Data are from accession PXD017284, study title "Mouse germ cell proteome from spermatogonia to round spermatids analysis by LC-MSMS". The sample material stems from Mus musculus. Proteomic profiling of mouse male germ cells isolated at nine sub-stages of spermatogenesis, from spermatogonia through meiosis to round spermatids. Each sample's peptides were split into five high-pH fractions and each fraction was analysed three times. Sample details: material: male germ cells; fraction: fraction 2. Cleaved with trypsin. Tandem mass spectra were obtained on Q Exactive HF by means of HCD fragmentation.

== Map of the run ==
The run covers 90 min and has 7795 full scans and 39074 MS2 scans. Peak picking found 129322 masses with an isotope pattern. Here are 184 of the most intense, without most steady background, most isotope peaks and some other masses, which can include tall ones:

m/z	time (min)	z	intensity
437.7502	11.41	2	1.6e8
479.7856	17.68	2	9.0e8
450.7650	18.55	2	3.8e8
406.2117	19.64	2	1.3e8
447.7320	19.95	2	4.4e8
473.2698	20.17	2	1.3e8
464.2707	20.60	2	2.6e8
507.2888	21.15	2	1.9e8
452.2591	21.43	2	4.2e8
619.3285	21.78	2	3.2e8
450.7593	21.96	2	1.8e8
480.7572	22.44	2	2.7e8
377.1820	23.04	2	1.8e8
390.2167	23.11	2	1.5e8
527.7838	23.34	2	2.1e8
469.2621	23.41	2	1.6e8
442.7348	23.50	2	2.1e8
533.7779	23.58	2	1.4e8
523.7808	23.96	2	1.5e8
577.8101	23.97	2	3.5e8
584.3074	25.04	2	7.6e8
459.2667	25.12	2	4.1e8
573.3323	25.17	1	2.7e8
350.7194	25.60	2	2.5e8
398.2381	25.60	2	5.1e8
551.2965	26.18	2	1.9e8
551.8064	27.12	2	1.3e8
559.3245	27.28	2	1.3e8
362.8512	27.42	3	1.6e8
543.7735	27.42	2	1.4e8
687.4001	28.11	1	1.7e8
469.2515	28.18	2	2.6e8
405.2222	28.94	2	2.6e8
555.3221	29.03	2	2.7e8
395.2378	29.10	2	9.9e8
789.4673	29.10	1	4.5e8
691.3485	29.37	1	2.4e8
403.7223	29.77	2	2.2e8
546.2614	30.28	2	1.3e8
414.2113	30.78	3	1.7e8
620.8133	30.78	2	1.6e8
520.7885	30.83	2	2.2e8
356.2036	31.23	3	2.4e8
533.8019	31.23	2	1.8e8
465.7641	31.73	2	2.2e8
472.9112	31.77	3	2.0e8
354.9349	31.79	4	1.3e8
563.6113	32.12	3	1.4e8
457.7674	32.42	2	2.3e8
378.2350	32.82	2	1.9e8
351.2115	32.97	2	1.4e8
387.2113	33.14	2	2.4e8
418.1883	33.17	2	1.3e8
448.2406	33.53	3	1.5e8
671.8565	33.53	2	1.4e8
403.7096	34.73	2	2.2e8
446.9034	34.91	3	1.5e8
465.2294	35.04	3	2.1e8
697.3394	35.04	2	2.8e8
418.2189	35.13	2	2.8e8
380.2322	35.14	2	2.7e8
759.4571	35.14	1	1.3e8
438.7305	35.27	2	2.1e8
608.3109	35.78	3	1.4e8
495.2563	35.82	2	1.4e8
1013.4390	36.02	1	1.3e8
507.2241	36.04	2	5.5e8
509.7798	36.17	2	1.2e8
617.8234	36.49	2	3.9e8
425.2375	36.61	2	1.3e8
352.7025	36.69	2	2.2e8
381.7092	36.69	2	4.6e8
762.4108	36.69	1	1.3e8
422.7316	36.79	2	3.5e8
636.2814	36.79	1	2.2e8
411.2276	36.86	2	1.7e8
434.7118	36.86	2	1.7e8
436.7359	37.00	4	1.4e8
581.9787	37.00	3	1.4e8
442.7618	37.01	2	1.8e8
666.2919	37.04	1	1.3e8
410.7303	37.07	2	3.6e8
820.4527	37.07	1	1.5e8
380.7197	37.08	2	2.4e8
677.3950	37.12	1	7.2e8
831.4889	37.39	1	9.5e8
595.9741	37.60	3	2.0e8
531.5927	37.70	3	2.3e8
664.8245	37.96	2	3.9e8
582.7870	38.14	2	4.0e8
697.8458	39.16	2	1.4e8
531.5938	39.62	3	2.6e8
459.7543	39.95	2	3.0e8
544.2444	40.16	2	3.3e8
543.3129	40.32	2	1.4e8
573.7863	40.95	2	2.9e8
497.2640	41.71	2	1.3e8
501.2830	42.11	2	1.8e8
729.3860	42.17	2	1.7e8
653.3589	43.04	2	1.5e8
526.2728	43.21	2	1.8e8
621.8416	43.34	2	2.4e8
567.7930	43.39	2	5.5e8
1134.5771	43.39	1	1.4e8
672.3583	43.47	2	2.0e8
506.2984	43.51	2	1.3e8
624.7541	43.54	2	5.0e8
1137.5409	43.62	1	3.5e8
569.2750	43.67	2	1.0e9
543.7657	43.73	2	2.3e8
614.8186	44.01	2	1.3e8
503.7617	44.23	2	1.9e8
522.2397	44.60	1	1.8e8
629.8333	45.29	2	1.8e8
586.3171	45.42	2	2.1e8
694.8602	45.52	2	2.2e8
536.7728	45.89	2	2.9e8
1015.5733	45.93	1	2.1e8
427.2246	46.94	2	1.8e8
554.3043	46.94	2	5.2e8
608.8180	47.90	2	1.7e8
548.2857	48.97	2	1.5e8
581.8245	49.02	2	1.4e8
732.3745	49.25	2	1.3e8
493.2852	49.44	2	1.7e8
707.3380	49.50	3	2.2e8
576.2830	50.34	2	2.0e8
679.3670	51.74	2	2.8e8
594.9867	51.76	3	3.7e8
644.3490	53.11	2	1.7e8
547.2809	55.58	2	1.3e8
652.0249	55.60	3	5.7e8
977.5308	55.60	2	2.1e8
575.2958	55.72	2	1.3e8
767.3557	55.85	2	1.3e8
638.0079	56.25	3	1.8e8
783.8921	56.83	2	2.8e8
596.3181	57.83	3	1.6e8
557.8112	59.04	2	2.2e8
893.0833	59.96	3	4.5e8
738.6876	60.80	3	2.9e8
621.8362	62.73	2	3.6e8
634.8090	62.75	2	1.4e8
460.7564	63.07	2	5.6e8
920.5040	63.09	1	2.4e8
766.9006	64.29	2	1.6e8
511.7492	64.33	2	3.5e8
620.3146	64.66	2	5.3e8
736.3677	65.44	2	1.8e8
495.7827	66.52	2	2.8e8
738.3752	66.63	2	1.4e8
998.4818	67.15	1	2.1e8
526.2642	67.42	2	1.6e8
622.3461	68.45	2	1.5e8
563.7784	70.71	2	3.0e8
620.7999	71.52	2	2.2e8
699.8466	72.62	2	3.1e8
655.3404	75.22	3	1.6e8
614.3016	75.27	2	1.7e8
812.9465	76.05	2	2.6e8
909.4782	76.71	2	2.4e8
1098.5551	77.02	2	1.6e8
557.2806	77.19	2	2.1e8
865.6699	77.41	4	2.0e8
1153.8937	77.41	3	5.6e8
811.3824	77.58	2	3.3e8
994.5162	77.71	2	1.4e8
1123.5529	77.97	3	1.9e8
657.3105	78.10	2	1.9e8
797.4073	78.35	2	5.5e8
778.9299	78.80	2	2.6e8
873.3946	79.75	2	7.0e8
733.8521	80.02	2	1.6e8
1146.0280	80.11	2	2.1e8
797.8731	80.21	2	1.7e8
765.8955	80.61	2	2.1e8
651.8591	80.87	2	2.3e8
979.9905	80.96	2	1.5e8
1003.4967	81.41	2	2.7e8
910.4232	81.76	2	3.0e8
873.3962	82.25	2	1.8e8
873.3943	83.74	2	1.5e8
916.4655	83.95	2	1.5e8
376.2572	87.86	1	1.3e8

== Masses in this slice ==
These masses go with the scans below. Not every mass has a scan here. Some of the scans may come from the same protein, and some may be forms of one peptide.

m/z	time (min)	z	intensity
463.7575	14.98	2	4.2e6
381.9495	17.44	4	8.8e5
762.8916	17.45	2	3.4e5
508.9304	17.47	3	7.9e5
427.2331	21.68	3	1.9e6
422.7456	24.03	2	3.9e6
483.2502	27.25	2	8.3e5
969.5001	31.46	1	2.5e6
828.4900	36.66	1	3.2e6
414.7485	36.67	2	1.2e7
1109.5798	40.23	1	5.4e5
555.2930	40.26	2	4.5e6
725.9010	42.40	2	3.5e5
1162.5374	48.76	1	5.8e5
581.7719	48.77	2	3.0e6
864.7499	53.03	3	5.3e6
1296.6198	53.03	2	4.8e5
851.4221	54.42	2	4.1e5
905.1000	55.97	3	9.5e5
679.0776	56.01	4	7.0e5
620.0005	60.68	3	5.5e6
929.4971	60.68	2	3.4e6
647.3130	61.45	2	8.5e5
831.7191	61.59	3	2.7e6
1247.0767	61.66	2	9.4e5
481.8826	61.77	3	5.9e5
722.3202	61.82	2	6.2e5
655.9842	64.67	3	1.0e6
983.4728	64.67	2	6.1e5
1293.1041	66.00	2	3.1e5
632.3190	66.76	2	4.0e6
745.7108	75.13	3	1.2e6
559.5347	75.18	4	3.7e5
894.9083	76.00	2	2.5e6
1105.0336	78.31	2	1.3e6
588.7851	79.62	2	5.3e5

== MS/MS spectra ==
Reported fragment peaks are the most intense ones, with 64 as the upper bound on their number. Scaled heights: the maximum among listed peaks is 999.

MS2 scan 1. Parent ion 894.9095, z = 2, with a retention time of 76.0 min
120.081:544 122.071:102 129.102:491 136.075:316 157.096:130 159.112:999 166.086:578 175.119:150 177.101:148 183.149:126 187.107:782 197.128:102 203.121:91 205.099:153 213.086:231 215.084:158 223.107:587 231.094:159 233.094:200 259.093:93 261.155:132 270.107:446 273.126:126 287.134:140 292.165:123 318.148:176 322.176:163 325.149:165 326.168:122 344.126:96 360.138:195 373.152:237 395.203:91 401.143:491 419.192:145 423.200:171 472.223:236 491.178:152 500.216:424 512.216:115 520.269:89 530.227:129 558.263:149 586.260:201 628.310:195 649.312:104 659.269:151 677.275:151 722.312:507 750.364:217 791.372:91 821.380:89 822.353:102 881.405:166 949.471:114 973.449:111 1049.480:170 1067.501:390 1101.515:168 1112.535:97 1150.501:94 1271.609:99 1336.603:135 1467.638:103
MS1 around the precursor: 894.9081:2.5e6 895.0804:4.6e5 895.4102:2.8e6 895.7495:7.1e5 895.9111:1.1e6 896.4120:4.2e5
Fragment annotation: 120.081 Imm-F, 129.102 int. VG-28, 136.075 Imm-Y, 157.096 int. VG, 159.112 a2, 166.086 y1, 187.107 b2, 197.128 int. VP, 205.099 int. MT-28, 213.086 int. PD, 215.084 int. MT-18, 223.107 y2, 231.094 int. TE, 233.094 int. MT, 259.093 int. EE, 270.107 int. PDG, 292.165 int. YK, 318.148 b3, 322.176 y3, 360.138 int. TEE, 401.143 int. PDGM, 419.192 b4, 491.178 int. MTEE, 500.216 int. PDGMV, 530.227 b5-18, 659.269 b6-18, 677.275 b6, 722.312 y7, 821.380 y8, 949.471 y9, 1049.480 b9-18, 1067.501 b9, 1112.535 y10, 1336.603 b12, 1467.638 b13
Rank 1: SVMTEEYKVPDGMVGF
Estimated confidence: 0.99
Close rivals: none close
Source protein: Far upstream element-binding protein 1 (Fubp1, Q91WJ8)

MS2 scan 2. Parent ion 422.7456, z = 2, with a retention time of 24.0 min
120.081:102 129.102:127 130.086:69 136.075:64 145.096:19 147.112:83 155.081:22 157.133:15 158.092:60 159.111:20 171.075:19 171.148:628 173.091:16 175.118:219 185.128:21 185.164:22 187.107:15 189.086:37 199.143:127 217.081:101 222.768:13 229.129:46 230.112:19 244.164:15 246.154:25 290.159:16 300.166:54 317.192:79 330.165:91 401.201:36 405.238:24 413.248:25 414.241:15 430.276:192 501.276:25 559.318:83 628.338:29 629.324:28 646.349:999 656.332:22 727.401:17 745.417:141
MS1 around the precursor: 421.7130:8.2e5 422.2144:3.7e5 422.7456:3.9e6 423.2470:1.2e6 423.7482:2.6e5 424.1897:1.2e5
Fragment annotation: 157.133 int. LA-28, 158.092 y1-17, 159.111 int. VS-28, 171.148 a2, 175.118 y1, 185.128 int. LA, 187.107 int. VS, 189.086 int. SE-28, 199.143 b2, 217.081 int. SE, 229.129 y2-17, 246.154 y2, 300.166 y3-17, 317.192 y3, 330.165 int. SEL, 401.201 int. SELA, 413.248 y4-17, 430.276 y4, 559.318 y5, 628.338 y6-18, 629.324 y6-17, 646.349 y6, 727.401 y7-18, 745.417 y7
Rank 1: VVSELAAR
Estimated confidence: 0.99
Close rivals: none close
Source protein: Uncharacterized protein CXorf38 homolog (Q8C5K5)

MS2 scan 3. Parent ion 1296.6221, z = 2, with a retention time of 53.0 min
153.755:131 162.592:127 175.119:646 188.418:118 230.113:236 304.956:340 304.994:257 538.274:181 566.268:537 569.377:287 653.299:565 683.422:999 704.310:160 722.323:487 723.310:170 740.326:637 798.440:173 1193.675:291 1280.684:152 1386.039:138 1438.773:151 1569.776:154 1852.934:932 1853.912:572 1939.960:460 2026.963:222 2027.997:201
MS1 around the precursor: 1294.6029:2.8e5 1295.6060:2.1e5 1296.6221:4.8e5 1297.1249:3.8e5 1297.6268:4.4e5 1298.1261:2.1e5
Fragment annotation: 175.119 y1, 230.113 b2, 538.274 a5, 566.268 b5, 569.377 y5, 653.299 b6, 683.422 y6, 722.323 b7-18, 723.310 b7-17, 740.326 b7, 798.440 y7, 1193.675 y11, 1280.684 y12, 1438.773 y14, 1569.776 y15, 1852.934 y18, 1939.960 y19, 2026.963 y20
Rank 1: TQAQHSSPGEMASSPQGLDNPALLR
Estimated confidence: 0.99
Close rivals: none close
Source protein: DNA-damage inducible protein 2 (Ddi2, A0ABA7IXF2)

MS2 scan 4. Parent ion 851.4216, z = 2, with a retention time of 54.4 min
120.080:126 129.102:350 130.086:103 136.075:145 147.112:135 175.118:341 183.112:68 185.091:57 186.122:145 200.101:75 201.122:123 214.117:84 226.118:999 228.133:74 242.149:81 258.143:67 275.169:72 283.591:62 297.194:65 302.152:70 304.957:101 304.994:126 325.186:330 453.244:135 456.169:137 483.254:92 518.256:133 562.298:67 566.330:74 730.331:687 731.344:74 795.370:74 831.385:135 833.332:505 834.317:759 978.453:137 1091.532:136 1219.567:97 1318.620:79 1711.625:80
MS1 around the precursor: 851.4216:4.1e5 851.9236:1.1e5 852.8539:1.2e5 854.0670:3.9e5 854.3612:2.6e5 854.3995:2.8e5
Fragment annotation: 120.080 Imm-F, 129.102 y1-18, 130.086 y1-17, 147.112 y1, 228.133 a3, 258.143 y2-17, 275.169 y2, 325.186 int. PQV, 453.244 int. PQVQ, 456.169 int. PN(deam)GAD, 483.254 b5, 518.256 y5, 566.330 int. PQVQL, 730.331 y7, 831.385 y8, 978.453 y9, 1091.532 y10
Rank 1: ASPQVQLFTPN(deam)GADQK
Estimated confidence: 0.98
Close rivals: none close
Source protein: Protein KRI1 homolog (Kri1, F6WIU1)

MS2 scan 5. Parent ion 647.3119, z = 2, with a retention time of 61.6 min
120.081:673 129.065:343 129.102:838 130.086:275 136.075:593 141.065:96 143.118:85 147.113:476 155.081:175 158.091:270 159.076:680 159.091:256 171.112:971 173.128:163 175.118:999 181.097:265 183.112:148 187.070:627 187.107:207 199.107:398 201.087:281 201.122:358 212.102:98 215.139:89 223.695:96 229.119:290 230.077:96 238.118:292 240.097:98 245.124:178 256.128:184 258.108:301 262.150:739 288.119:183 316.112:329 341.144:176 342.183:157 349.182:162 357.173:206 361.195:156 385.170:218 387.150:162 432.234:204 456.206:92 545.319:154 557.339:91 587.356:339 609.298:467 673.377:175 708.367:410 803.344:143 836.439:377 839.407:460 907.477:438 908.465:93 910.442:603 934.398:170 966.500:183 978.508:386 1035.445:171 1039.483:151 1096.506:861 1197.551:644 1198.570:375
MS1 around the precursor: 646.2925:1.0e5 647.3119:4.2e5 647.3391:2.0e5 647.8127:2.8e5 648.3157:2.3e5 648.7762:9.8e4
Fragment annotation: 136.075 Imm-Y, 158.091 y1-17, 159.076 a2, 159.091 Imm-W, 175.118 y1, 187.070 b2, 288.119 a3, 316.112 b3, 361.195 y2, 387.150 b4, 432.234 y3, 545.319 y4, 673.377 y5, 836.439 y6, 907.477 y7, 978.508 y8
Rank 1: DAEAAYQLAWR
Estimated confidence: 0.99
Close rivals: none close
Source protein: Deubiquitinase MYSM1 (Mysm1, Q69Z66)

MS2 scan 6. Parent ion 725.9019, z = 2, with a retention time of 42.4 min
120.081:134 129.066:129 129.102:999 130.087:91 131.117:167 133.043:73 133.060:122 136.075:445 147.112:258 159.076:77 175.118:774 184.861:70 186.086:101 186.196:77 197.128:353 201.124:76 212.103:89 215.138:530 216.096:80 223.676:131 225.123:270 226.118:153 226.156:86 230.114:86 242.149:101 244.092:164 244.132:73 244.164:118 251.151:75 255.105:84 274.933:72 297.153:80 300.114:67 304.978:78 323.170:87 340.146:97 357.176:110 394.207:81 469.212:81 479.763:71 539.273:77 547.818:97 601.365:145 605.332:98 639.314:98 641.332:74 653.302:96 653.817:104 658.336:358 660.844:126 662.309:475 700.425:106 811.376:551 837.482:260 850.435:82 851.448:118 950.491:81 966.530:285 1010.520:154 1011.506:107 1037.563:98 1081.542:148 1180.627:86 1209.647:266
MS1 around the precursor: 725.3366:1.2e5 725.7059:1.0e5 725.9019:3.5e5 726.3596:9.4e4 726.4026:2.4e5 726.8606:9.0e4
Fragment annotation: 175.118 y1, 225.123 b2-17, 242.149 b2, 340.146 b3-17, 357.176 b3, 547.818 y9^2, 601.365 y5, 605.332 y10^2, 660.844 y11-17^2, 700.425 y6, 837.482 y7, 850.435 b7, 966.530 y8, 1209.647 y10
Rank 1: LQN(deam)KEHVIEALR
Estimated confidence: 0.99
Close rivals: none close
Source protein: Large ribosomal subunit protein uL16-like (Rpl10l, P86048) (or a close relative)

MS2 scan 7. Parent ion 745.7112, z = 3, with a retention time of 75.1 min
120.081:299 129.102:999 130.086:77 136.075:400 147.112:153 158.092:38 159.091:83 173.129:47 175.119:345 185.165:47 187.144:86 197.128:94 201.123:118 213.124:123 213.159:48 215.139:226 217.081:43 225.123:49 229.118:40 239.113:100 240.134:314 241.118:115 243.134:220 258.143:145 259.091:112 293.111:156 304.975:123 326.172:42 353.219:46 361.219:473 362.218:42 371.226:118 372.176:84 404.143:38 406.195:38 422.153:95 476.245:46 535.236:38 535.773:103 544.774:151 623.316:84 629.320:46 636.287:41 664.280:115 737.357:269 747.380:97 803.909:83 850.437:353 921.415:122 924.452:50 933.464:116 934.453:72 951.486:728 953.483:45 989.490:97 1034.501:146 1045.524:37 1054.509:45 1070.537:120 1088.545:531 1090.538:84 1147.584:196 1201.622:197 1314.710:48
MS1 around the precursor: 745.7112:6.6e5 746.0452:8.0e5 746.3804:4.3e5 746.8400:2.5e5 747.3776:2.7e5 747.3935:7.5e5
Fragment annotation: 120.081 Imm-F, 136.075 Imm-Y, 158.092 y1-17, 175.119 y1, 187.144 int. TL-28, 197.128 int. TL-18, 215.139 int. TL, 225.123 int. EI-18, 239.113 int. HT, 240.134 b2-18, 241.118 b2-17, 243.134 int. EI, 258.143 b2, 259.091 int. EE, 293.111 int. EY, 353.219 b3-18, 361.219 y3, 371.226 b3, 372.176 int. EIE, 404.143 int. EEY-18, 406.195 int. YEL, 422.153 int. EEY, 476.245 y4, 535.236 int. IEEY, 535.773 y9-18^2, 544.774 y9^2, 623.316 y5, 629.320 b5, 737.357 y6, 803.909 y13^2, 850.437 y7, 921.415 b7, 924.452 y15-17^2, 933.464 y8-18, 934.453 y8-17, 951.486 y8, 989.490 y16^2, 1034.501 b8, 1070.537 y9-18, 1088.545 y9, 1147.584 b9, 1201.622 y10, 1314.710 y11
Rank 1: KEIEEYELLHTLNFDSVR
Estimated confidence: 0.99
Close rivals: none close
Source protein: Phospholipid-transporting ATPase 11C (Atp11c, Q9QZW0)

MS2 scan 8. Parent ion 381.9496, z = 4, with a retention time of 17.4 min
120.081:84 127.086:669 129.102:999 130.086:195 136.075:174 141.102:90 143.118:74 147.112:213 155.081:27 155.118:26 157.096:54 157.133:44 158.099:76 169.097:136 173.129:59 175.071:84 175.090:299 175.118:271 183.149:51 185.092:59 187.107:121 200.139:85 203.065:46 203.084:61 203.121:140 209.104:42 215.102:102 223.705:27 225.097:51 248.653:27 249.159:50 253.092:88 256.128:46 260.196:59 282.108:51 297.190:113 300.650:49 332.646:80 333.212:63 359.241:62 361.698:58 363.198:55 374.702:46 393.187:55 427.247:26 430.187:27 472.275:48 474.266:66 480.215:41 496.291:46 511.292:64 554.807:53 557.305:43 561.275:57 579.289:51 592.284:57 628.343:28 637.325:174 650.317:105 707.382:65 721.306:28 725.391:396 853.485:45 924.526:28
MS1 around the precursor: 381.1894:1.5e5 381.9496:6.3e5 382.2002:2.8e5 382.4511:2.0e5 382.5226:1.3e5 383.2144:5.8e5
Fragment annotation: 129.102 y1-18, 130.086 y1-17, 147.112 y1, 175.090 a2, 203.084 b2, 256.128 int. SPA, 297.190 int. PAK, 333.212 y3, 363.198 y7^2, 393.187 int. PASH, 427.247 y8^2, 480.215 int. PASHS, 511.292 y10^2, 554.807 y11^2, 557.305 y5, 579.289 int. PASHSV, 628.343 y6, 707.382 y7-18, 725.391 y7, 853.485 y8, 924.526 y9
Rank 1: AMVDSPAKPASHSVK
Estimated confidence: 0.99
Close rivals: none close
Source protein: Deubiquitinase MYSM1 (Mysm1, Q69Z66)

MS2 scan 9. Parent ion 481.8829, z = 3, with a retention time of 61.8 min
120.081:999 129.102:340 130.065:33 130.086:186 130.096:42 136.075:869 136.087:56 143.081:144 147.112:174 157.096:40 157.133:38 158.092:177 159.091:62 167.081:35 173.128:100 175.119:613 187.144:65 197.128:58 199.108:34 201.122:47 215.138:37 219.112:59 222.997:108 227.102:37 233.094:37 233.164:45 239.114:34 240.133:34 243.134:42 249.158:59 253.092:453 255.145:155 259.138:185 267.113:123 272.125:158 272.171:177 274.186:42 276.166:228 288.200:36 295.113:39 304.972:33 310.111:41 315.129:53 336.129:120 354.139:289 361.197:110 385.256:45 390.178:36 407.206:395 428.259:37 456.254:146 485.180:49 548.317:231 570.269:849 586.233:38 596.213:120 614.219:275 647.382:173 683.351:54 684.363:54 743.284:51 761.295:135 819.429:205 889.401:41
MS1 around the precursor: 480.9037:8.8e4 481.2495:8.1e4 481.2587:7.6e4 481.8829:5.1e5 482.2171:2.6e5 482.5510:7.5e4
Fragment annotation: 120.081 Imm-F, 136.075 Imm-Y, 158.092 y1-17, 175.119 y1, 233.094 int. TM, 239.114 int. HT, 253.092 b2, 259.138 y2-17, 267.113 int. YM-28, 276.166 y2, 295.113 int. YM, 336.129 b3-18, 354.139 b3, 390.178 y3-17, 407.206 y3, 485.180 b4, 570.269 y4, 596.213 b5-18, 614.219 b5, 683.351 y5, 743.284 b6-18, 761.295 b6
Rank 1: DHTMEFIYMTR
Estimated confidence: 0.99
Close rivals: none close
Source protein: Polycomb group RING finger protein 5 (Pcgf5, Q3UK78)

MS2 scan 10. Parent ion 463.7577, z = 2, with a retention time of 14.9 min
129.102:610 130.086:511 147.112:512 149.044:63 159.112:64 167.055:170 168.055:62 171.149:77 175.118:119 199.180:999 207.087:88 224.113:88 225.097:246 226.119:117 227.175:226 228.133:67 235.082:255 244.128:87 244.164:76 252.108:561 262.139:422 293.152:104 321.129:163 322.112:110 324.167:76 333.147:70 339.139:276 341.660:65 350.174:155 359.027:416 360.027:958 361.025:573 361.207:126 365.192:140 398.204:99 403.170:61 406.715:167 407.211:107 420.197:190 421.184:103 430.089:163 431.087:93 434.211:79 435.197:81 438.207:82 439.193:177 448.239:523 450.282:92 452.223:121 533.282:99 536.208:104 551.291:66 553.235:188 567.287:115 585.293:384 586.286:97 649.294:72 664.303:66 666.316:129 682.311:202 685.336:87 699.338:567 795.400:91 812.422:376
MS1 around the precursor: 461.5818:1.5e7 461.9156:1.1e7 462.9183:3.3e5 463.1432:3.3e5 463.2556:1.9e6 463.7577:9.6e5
Fragment annotation: -
Rank 1: none found

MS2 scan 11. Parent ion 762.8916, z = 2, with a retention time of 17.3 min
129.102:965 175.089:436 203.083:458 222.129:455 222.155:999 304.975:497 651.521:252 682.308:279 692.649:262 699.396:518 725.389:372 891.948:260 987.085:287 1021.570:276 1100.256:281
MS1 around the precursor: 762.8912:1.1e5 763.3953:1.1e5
Fragment annotation: 129.102 y1-18, 175.089 a2, 203.083 b2, 725.389 y7, 1021.570 y10
Rank 1: AMVDSPAKPASHSVK
Estimated confidence: 0.60
Close rivals: none close
Source protein: Deubiquitinase MYSM1 (Mysm1, Q69Z66), if the peptide is right

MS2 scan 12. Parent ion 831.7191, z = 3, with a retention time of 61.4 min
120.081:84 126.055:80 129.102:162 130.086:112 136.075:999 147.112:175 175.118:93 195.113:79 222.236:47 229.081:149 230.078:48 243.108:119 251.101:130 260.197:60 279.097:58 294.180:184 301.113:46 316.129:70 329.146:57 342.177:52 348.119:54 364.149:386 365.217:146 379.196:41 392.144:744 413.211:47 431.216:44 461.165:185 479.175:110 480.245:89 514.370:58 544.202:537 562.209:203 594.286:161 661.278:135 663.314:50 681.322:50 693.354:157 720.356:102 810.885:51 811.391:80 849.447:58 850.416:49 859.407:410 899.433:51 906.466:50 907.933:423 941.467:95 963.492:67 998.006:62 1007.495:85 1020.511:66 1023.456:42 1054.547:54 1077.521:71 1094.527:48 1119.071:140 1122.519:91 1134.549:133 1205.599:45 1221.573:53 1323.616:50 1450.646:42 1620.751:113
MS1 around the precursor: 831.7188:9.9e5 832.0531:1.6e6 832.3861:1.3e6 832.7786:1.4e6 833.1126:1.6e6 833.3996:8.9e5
Fragment annotation: 120.081 Imm-F, 129.102 y1-18, 130.086 y1-17, 136.075 Imm-Y, 147.112 y1, 195.113 int. PP, 229.081 b2, 230.078 int. ND, 243.108 int. AGGG, 251.101 int. YS, 279.097 int. DY, 294.180 y2, 301.113 int. NDA, 329.146 int. VND, 364.149 a3, 365.217 y3, 379.196 int. PPPS, 392.144 b3, 461.165 b4-18, 479.175 b4, 480.245 y4, 562.209 b5-18, 594.286 y5, 661.278 b6-18, 693.354 y6, 810.885 y19^2, 811.391 y19^2 13C, 849.447 y8, 859.407 y20^2, 906.466 y9, 907.933 y21^2, 963.492 y10, 1020.511 y11, 1077.521 y12, 1134.549 y13, 1620.751 y19
Rank 1: (ac)-ADYSTVPPPSSGSAGGGGGGVVNDAFK
Estimated confidence: 0.99
Close rivals: none close
Source protein: Far upstream element-binding protein 1 (Fubp1, Q91WJ8)

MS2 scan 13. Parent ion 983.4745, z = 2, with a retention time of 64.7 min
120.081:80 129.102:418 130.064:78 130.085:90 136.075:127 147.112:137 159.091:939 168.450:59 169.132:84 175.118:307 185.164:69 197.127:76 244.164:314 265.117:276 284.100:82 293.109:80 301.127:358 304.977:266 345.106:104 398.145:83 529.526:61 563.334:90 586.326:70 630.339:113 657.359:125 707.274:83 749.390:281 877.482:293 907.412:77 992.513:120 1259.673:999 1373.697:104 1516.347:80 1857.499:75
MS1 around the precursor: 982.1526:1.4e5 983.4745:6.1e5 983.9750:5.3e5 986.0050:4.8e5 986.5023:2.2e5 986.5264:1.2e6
Fragment annotation: 120.081 Imm-F, 136.075 Imm-Y, 159.091 Imm-W, 175.118 y1, 265.117 a2, 293.109 b2, 301.127 int. WN, 563.334 y4, 630.339 y11^2, 707.274 b5, 749.390 y6, 877.482 y7, 992.513 y8, 1259.673 y11, 1373.697 y12
Rank 1: EYWNNPGLDKGEQFLR
Estimated confidence: 0.99
Close rivals: none close
Source protein: Protein KRI1 homolog (Kri1, F6WIU1)

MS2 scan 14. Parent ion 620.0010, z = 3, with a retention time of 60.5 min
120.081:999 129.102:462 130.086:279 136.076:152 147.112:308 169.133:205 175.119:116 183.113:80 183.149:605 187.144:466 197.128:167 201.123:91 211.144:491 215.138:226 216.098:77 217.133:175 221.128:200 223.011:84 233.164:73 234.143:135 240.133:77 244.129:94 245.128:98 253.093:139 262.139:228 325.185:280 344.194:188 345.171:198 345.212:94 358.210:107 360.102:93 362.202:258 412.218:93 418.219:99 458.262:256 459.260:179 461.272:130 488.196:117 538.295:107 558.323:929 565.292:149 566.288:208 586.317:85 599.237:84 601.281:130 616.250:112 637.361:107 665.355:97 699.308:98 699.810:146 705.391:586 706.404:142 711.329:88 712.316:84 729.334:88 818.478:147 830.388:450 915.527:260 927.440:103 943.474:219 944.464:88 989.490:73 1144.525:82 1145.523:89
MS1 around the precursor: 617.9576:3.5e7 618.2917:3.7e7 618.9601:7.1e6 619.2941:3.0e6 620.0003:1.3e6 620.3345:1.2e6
Fragment annotation: 120.081 Imm-F, 129.102 y1-18, 130.086 y1-17, 147.112 y1, 183.149 int. IP-28, 187.144 a2, 197.128 b2-18, 211.144 int. IP, 215.138 b2, 216.098 int. QS, 217.133 int. FP-28, 234.143 y2, 244.129 int. KD, 245.128 int. FP, 325.185 b3-18, 344.194 y3-18, 358.210 int. PLF, 360.102 int. DED, 362.202 y3, 412.218 int. PVQS, 458.262 y8^2, 461.272 y4, 488.196 int. KDED, 558.323 y5, 586.317 b5, 705.391 y6, 818.478 y7, 830.388 b7, 915.527 y8, 943.474 b8
Rank 1: TLQKDEDIPLFPVQSK
Estimated confidence: 0.99
Close rivals: none close
Source protein: ATP-dependent RNA helicase DDX24 (Ddx24, Q9ESV0)

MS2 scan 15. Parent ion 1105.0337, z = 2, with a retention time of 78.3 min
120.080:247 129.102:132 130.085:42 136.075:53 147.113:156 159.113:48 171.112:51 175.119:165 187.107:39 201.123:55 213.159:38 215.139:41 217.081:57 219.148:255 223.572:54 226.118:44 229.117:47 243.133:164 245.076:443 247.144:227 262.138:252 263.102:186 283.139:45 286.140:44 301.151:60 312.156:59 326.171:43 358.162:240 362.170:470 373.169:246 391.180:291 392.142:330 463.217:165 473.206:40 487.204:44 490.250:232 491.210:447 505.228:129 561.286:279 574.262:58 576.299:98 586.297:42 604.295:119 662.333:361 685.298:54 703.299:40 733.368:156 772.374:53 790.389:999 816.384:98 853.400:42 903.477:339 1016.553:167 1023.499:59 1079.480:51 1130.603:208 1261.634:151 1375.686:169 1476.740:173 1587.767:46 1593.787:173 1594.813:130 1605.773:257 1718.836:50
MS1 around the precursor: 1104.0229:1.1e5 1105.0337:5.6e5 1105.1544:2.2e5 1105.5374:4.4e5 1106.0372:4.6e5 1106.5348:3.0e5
Fragment annotation: 120.080 Imm-F, 129.102 y1-18, 130.085 y1-17, 147.113 y1, 171.112 int. IG, 201.123 int. VE-28, 215.139 int. EI-28, 217.081 int. DE-28, 219.148 a2, 229.117 int. VE, 243.133 int. EI, 245.076 int. DE, 247.144 b2, 262.138 y2, 263.102 int. FD, 301.151 int. GATA, 358.162 int. DEI, 362.170 b3, 373.169 y3-18, 391.180 y3, 392.142 int. FDE, 463.217 a4, 473.206 b4-18, 487.204 int. DEIE, 490.250 y4, 491.210 b4, 505.228 int. FDEI, 561.286 y5, 576.299 a5, 604.295 b5, 662.333 y6, 733.368 y7, 772.374 y8-18, 790.389 y8, 816.384 b7-18, 903.477 y9, 1016.553 y10, 1079.480 b9, 1130.603 y11, 1261.634 y12, 1375.686 y13, 1476.740 y14, 1587.767 y15-18, 1605.773 y15
Rank 1: VFDEIETNMNLIGATAVEDK
Estimated confidence: 0.99
Close rivals: none close
Source protein: Phospholipid-transporting ATPase 11C (Atp11c, Q9QZW0)

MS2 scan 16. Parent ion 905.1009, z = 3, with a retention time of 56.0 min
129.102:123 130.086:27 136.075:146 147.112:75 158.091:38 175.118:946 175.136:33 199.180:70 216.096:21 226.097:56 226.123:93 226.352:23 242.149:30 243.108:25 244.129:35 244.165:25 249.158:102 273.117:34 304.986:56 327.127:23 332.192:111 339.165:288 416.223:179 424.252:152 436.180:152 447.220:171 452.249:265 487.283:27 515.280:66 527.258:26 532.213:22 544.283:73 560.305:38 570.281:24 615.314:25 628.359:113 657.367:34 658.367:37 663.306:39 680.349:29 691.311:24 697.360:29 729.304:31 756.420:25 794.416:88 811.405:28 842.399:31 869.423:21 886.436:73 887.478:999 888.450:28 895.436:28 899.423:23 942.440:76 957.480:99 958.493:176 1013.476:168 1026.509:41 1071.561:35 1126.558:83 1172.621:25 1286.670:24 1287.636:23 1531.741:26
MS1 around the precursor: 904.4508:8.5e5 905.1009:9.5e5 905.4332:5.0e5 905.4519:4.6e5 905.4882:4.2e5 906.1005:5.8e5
Fragment annotation: 129.102 y1-18, 130.086 y1-17, 147.112 y1, 244.129 b2, 332.192 y3, 447.220 y4, 487.283 a5, 515.280 b5, 560.305 y5, 628.359 b6, 680.349 y6-17, 697.360 y6, 756.420 b7, 811.405 y7, 842.399 b16-17^2, 886.436 b17^2, 887.478 b8, 899.423 p-17^3, 942.440 y8, 958.493 b9, 1013.476 y9, 1126.558 y10
Rank 1: KDSALIQMADGNQSQLAMNHLN(deam)GQK
Estimated confidence: 0.99
Close rivals: none close
Source protein: Polypyrimidine tract-binding protein 2 (Ptbp2, Q91Z31)

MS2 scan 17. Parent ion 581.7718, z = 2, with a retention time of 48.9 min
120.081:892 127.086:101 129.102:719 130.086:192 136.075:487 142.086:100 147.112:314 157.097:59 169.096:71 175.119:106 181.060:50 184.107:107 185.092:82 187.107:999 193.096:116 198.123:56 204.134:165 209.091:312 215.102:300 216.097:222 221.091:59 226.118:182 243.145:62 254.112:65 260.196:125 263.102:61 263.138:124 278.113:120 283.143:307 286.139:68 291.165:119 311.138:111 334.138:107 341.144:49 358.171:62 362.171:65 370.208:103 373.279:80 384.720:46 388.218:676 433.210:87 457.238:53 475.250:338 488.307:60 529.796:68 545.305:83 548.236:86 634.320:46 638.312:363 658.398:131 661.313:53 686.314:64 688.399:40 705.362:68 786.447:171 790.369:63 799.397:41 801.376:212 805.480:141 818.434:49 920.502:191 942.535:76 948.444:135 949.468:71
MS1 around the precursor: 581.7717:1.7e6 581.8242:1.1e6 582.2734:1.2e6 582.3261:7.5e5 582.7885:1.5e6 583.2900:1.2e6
Fragment annotation: 120.081 Imm-F, 129.102 y1-18, 130.086 y1-17, 136.075 Imm-Y, 147.112 y1, 157.097 int. SP-28, 185.092 int. SP, 187.107 a2, 204.134 y2, 215.102 b2, 283.143 int. FY-28, 291.165 y3, 311.138 int. FY, 362.171 b3, 370.208 y4-18, 388.218 y4, 457.238 y5-18, 475.250 y5, 638.312 y6, 801.376 y7, 948.444 y8
Rank 1: DVFYYSPSGK
Estimated confidence: 0.99
Close rivals: none close
Source protein: Methyl-CpG-binding domain protein 3 (Mbd3, Q9Z2D8)
Likely co-fragmented peptide: NKDFAVDIIK (2+), giving 243.145 b2, 260.196 y2, 358.171 b3, 373.279 y3, 488.307 y4, 790.369 b7, 805.480 y7, 920.502 y8

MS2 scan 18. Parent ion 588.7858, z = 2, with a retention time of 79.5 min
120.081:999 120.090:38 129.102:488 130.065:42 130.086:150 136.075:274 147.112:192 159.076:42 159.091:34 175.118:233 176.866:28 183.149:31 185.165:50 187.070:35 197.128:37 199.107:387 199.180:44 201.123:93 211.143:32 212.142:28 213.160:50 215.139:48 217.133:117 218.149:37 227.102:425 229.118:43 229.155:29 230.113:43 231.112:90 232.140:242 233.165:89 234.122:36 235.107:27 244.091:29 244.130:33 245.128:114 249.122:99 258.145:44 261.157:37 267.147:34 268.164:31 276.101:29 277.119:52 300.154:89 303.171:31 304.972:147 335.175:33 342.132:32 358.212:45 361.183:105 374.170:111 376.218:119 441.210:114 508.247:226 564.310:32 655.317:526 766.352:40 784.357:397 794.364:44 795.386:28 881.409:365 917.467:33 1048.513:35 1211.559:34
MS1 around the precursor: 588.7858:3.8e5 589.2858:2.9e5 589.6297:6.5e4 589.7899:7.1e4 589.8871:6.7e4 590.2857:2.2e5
Fragment annotation: 120.081 Imm-F, 159.076 int. EG-28, 175.118 y1, 183.149 int. IP-28, 187.070 int. EG, 199.107 int. PE-28, 211.143 int. IP, 227.102 int. PE, 232.140 y2, 249.122 int. EF-28, 268.164 a3, 277.119 int. EF, 361.183 y3, 374.170 int. PEF, 441.210 y7^2, 508.247 y4, 655.317 y5, 766.352 y6-18, 784.357 y6, 881.409 y7, 1048.513 y9-17
Rank 1: (pyro)-QAIPEFFEGR
Estimated confidence: 0.99
Close rivals: none close
Source protein: Deubiquitinase MYSM1 (Mysm1, Q69Z66)

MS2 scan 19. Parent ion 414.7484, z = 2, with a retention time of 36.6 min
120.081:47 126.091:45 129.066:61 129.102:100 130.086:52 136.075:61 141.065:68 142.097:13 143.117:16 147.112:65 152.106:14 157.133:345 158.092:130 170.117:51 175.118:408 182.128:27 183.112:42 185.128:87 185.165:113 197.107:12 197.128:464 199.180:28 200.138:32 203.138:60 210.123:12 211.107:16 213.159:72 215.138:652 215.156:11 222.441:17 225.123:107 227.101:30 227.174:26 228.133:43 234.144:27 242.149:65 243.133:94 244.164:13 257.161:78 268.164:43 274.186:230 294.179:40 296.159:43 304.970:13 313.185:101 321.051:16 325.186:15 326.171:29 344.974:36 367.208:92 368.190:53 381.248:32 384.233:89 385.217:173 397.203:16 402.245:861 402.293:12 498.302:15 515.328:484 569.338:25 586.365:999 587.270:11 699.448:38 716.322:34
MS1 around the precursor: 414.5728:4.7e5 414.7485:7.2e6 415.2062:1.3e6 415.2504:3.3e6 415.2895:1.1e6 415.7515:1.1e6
Fragment annotation: 157.133 int. LA-28, 158.092 y1-17, 175.118 y1, 185.128 int. LA, 200.138 int. QV-28, 215.138 a2, 225.123 b2-18, 228.133 int. QV, 242.149 int. IQ, 243.133 b2, 257.161 y2-17, 274.186 y2, 296.159 b3-18, 313.185 int. AIQ, 384.233 y3-18, 385.217 y3-17, 402.245 y3, 498.302 y4-17, 515.328 y4, 569.338 y5-17, 586.365 y5, 699.448 y6
Rank 1: ELAIQVR
Estimated confidence: 0.99
Close rivals: none close
Source protein: ATP-dependent RNA helicase DDX24 (Ddx24, Q9ESV0)

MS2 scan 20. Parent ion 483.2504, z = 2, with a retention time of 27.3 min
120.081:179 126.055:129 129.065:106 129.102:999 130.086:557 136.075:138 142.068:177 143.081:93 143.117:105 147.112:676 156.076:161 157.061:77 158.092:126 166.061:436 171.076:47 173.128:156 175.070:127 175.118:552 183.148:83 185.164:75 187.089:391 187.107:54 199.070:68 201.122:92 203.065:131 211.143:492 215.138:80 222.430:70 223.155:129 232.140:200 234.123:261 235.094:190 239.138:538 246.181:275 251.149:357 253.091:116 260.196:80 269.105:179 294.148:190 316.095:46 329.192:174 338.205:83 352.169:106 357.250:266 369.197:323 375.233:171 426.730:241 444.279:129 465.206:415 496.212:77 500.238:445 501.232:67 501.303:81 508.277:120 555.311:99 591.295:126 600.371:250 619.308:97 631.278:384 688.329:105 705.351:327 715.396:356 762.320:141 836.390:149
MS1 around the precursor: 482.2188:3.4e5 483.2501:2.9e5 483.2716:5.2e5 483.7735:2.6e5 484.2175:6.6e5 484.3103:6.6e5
Fragment annotation: 129.102 y1-18, 130.086 y1-17, 147.112 y1, 199.070 b2-18, 294.148 y2, 444.279 y4-64, 508.277 y4, 619.308 y5-17
Rank 1: ESLQTLM(ox)K
Estimated confidence: 0.90
Close rivals: none close
Source protein: Mediator of RNA polymerase II transcription subunit 29 (Med29, Q9DB91)

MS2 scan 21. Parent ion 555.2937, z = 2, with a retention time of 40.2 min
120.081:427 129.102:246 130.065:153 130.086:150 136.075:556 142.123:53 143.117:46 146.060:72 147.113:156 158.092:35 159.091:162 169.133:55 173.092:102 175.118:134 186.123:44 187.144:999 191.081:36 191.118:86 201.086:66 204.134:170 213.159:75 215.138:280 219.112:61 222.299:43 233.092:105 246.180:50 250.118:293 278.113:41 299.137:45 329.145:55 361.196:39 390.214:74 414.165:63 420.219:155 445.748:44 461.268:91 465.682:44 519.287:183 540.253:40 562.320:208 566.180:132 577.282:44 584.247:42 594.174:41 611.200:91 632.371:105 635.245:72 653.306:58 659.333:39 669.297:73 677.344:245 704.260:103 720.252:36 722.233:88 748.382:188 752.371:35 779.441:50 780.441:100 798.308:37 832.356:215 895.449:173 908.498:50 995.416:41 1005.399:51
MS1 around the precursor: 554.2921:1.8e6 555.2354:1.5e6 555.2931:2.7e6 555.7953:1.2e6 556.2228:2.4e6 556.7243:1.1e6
Fragment annotation: 120.081 Imm-F, 129.102 y1-18, 130.086 y1-17, 147.113 y1, 187.144 a2, 215.138 b2, 246.180 y2, 461.268 y5, 562.320 y6, 659.333 y7-18, 677.344 y7, 748.382 y8, 895.449 y9
Rank 1: TLFAN(deam)TGGTVK
Estimated confidence: 0.99
Close rivals: none close
Source protein: Polypyrimidine tract-binding protein 2 (Ptbp2, Q91Z31)

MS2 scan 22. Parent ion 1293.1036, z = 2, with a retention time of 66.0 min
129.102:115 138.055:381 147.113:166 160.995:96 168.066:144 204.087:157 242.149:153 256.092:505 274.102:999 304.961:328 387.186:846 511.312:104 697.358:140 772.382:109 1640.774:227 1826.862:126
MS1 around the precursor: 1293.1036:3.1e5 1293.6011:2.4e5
Compared with scan 16, this peptide measures about 128.09 Da lighter. Recurring here: scan 16's y1 and y6. Shifted by that mass: scan 16's b5 to 387.186 (b4 here).
Fragment annotation: 129.102 y1-18, 147.113 y1, 242.149 int. IQ, 256.092 b3-18, 274.102 b3, 387.186 b4, 697.358 y6, 1640.774 y15
Rank 1: DSALIQMADGNQSQLAMNHLN(deam)GQK
Estimated confidence: 0.65
Close rivals: none close
Source protein: Polypyrimidine tract-binding protein 2 (Ptbp2, Q91Z31), if the peptide is right

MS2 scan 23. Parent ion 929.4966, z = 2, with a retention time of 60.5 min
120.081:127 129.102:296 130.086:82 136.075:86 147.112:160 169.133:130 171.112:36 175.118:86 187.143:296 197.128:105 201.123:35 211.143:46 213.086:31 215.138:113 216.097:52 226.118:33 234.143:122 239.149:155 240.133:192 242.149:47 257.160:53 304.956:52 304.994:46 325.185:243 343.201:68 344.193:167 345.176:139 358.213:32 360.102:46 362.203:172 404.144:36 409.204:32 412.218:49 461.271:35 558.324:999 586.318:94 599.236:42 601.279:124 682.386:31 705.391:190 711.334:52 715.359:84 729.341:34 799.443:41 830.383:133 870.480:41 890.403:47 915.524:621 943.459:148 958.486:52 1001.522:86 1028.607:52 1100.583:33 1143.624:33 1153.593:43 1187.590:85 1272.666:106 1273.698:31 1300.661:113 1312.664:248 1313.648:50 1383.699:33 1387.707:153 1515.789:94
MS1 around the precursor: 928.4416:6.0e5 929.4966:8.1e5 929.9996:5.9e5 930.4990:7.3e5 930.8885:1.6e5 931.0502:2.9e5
The same neutral mass as scan 14, in a different charge state and at about the same time. Recurring here: scan 14's b8, y1, y2, y3, y4, y5, y6 and y8.
Fragment annotation: 120.081 Imm-F, 129.102 y1-18, 130.086 y1-17, 147.112 y1, 187.143 a2, 197.128 b2-18, 211.143 int. IP, 215.138 b2, 216.097 int. QS, 234.143 y2, 242.149 int. LQ, 257.160 int. QK, 325.185 b3-18, 343.201 b3, 344.193 y3-18, 345.176 y3-17, 358.213 int. PLF, 360.102 int. DED, 362.203 y3, 412.218 int. PVQS, 461.271 y4, 558.324 y5, 586.318 b5, 682.386 int. PLFPVQ, 705.391 y6, 715.359 b6, 830.383 b7, 870.480 y15-17^2, 915.524 y8, 943.459 b8, 1028.607 y9, 1143.624 y10, 1153.593 b10, 1272.666 y11, 1300.661 b11, 1387.707 y12, 1515.789 y13
Rank 1: TLQKDEDIPLFPVQSK
Estimated confidence: 0.99
Close rivals: none close
Source protein: ATP-dependent RNA helicase DDX24 (Ddx24, Q9ESV0)

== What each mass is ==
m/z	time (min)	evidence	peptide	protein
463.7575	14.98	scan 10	unknown	-
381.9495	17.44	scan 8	AMVDSPAKPASHSVK	Mysm1
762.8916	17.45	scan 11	AMVDSPAKPASHSVK (uncertain)	Mysm1, if the peptide is right
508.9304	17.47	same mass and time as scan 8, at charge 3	AMVDSPAKPASHSVK	Mysm1
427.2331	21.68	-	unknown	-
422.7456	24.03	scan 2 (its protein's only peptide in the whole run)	VVSELAAR	Uncharacterized protein CXorf38 homolog (Q8C5K5) (rests on one peptide)
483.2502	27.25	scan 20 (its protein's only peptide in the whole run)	ESLQTLM(ox)K	Med29 (rests on one peptide)
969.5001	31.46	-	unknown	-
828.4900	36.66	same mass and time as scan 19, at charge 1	ELAIQVR	Ddx24
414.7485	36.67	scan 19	ELAIQVR	Ddx24
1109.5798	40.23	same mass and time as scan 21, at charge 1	TLFAN(deam)TGGTVK	Ptbp2
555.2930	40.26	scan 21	TLFAN(deam)TGGTVK	Ptbp2
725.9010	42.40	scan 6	LQN(deam)KEHVIEALR	Rpl10l (or a close relative)
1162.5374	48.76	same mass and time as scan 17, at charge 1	DVFYYSPSGK	Mbd3
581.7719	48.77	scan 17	DVFYYSPSGK	Mbd3
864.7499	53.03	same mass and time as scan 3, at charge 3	TQAQHSSPGEMASSPQGLDNPALLR	Ddi2
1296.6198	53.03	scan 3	TQAQHSSPGEMASSPQGLDNPALLR	Ddi2
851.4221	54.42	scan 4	ASPQVQLFTPN(deam)GADQK	Kri1
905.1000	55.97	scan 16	KDSALIQMADGNQSQLAMNHLN(deam)GQK	Ptbp2
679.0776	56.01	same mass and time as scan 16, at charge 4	KDSALIQMADGNQSQLAMNHLN(deam)GQK	Ptbp2
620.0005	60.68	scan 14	TLQKDEDIPLFPVQSK	Ddx24
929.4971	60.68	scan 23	TLQKDEDIPLFPVQSK	Ddx24
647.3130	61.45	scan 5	DAEAAYQLAWR	Mysm1
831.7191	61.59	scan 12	(ac)-ADYSTVPPPSSGSAGGGGGGVVNDAFK	Fubp1
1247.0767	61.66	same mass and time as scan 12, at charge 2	(ac)-ADYSTVPPPSSGSAGGGGGGVVNDAFK	Fubp1
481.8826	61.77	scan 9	DHTMEFIYMTR	Pcgf5
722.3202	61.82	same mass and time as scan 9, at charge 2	DHTMEFIYMTR	Pcgf5
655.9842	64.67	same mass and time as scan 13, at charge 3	EYWNNPGLDKGEQFLR	Kri1
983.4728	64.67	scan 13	EYWNNPGLDKGEQFLR	Kri1
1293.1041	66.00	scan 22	DSALIQMADGNQSQLAMNHLN(deam)GQK (uncertain)	Ptbp2, if the peptide is right
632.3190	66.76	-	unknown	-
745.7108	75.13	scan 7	KEIEEYELLHTLNFDSVR	Atp11c
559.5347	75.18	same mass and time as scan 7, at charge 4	KEIEEYELLHTLNFDSVR	Atp11c
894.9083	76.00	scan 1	SVMTEEYKVPDGMVGF	Fubp1
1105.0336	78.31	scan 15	VFDEIETNMNLIGATAVEDK	Atp11c
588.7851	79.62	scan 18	(pyro)-QAIPEFFEGR	Mysm1

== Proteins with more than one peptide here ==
- Scans 1 and 12: 2 peptides of Far upstream element-binding protein 1 (Fubp1, Q91WJ8). These scans cover residues 2-28 and 95-110 of its 651 residues.
- Scans 4 and 13: 2 peptides of Protein KRI1 homolog (Kri1, F6WIU1). These scans cover residues 232-247 and 612-627 of its 705 residues.
- Scans 5, 8 and 18: 3 peptides of Deubiquitinase MYSM1 (Mysm1, Q69Z66). These scans cover residues 103-117, 383-392 and 475-485 of its 819 residues. Scan 11 may belong here too.
- Scans 7 and 15: 2 peptides of Phospholipid-transporting ATPase 11C (Atp11c, Q9QZW0). These scans cover residues 527-544 and 632-651 of its 1129 residues.
- Scans 14, 19 and 23: 2 peptides of ATP-dependent RNA helicase DDX24 (Ddx24, Q9ESV0). These scans cover residues 398-404 and 705-720 of its 857 residues.
- Scans 16 and 21: 2 peptides of Polypyrimidine tract-binding protein 2 (Ptbp2, Q91Z31). These scans cover residues 375-399 and 473-483 of its 531 residues. Scan 22 may belong here too.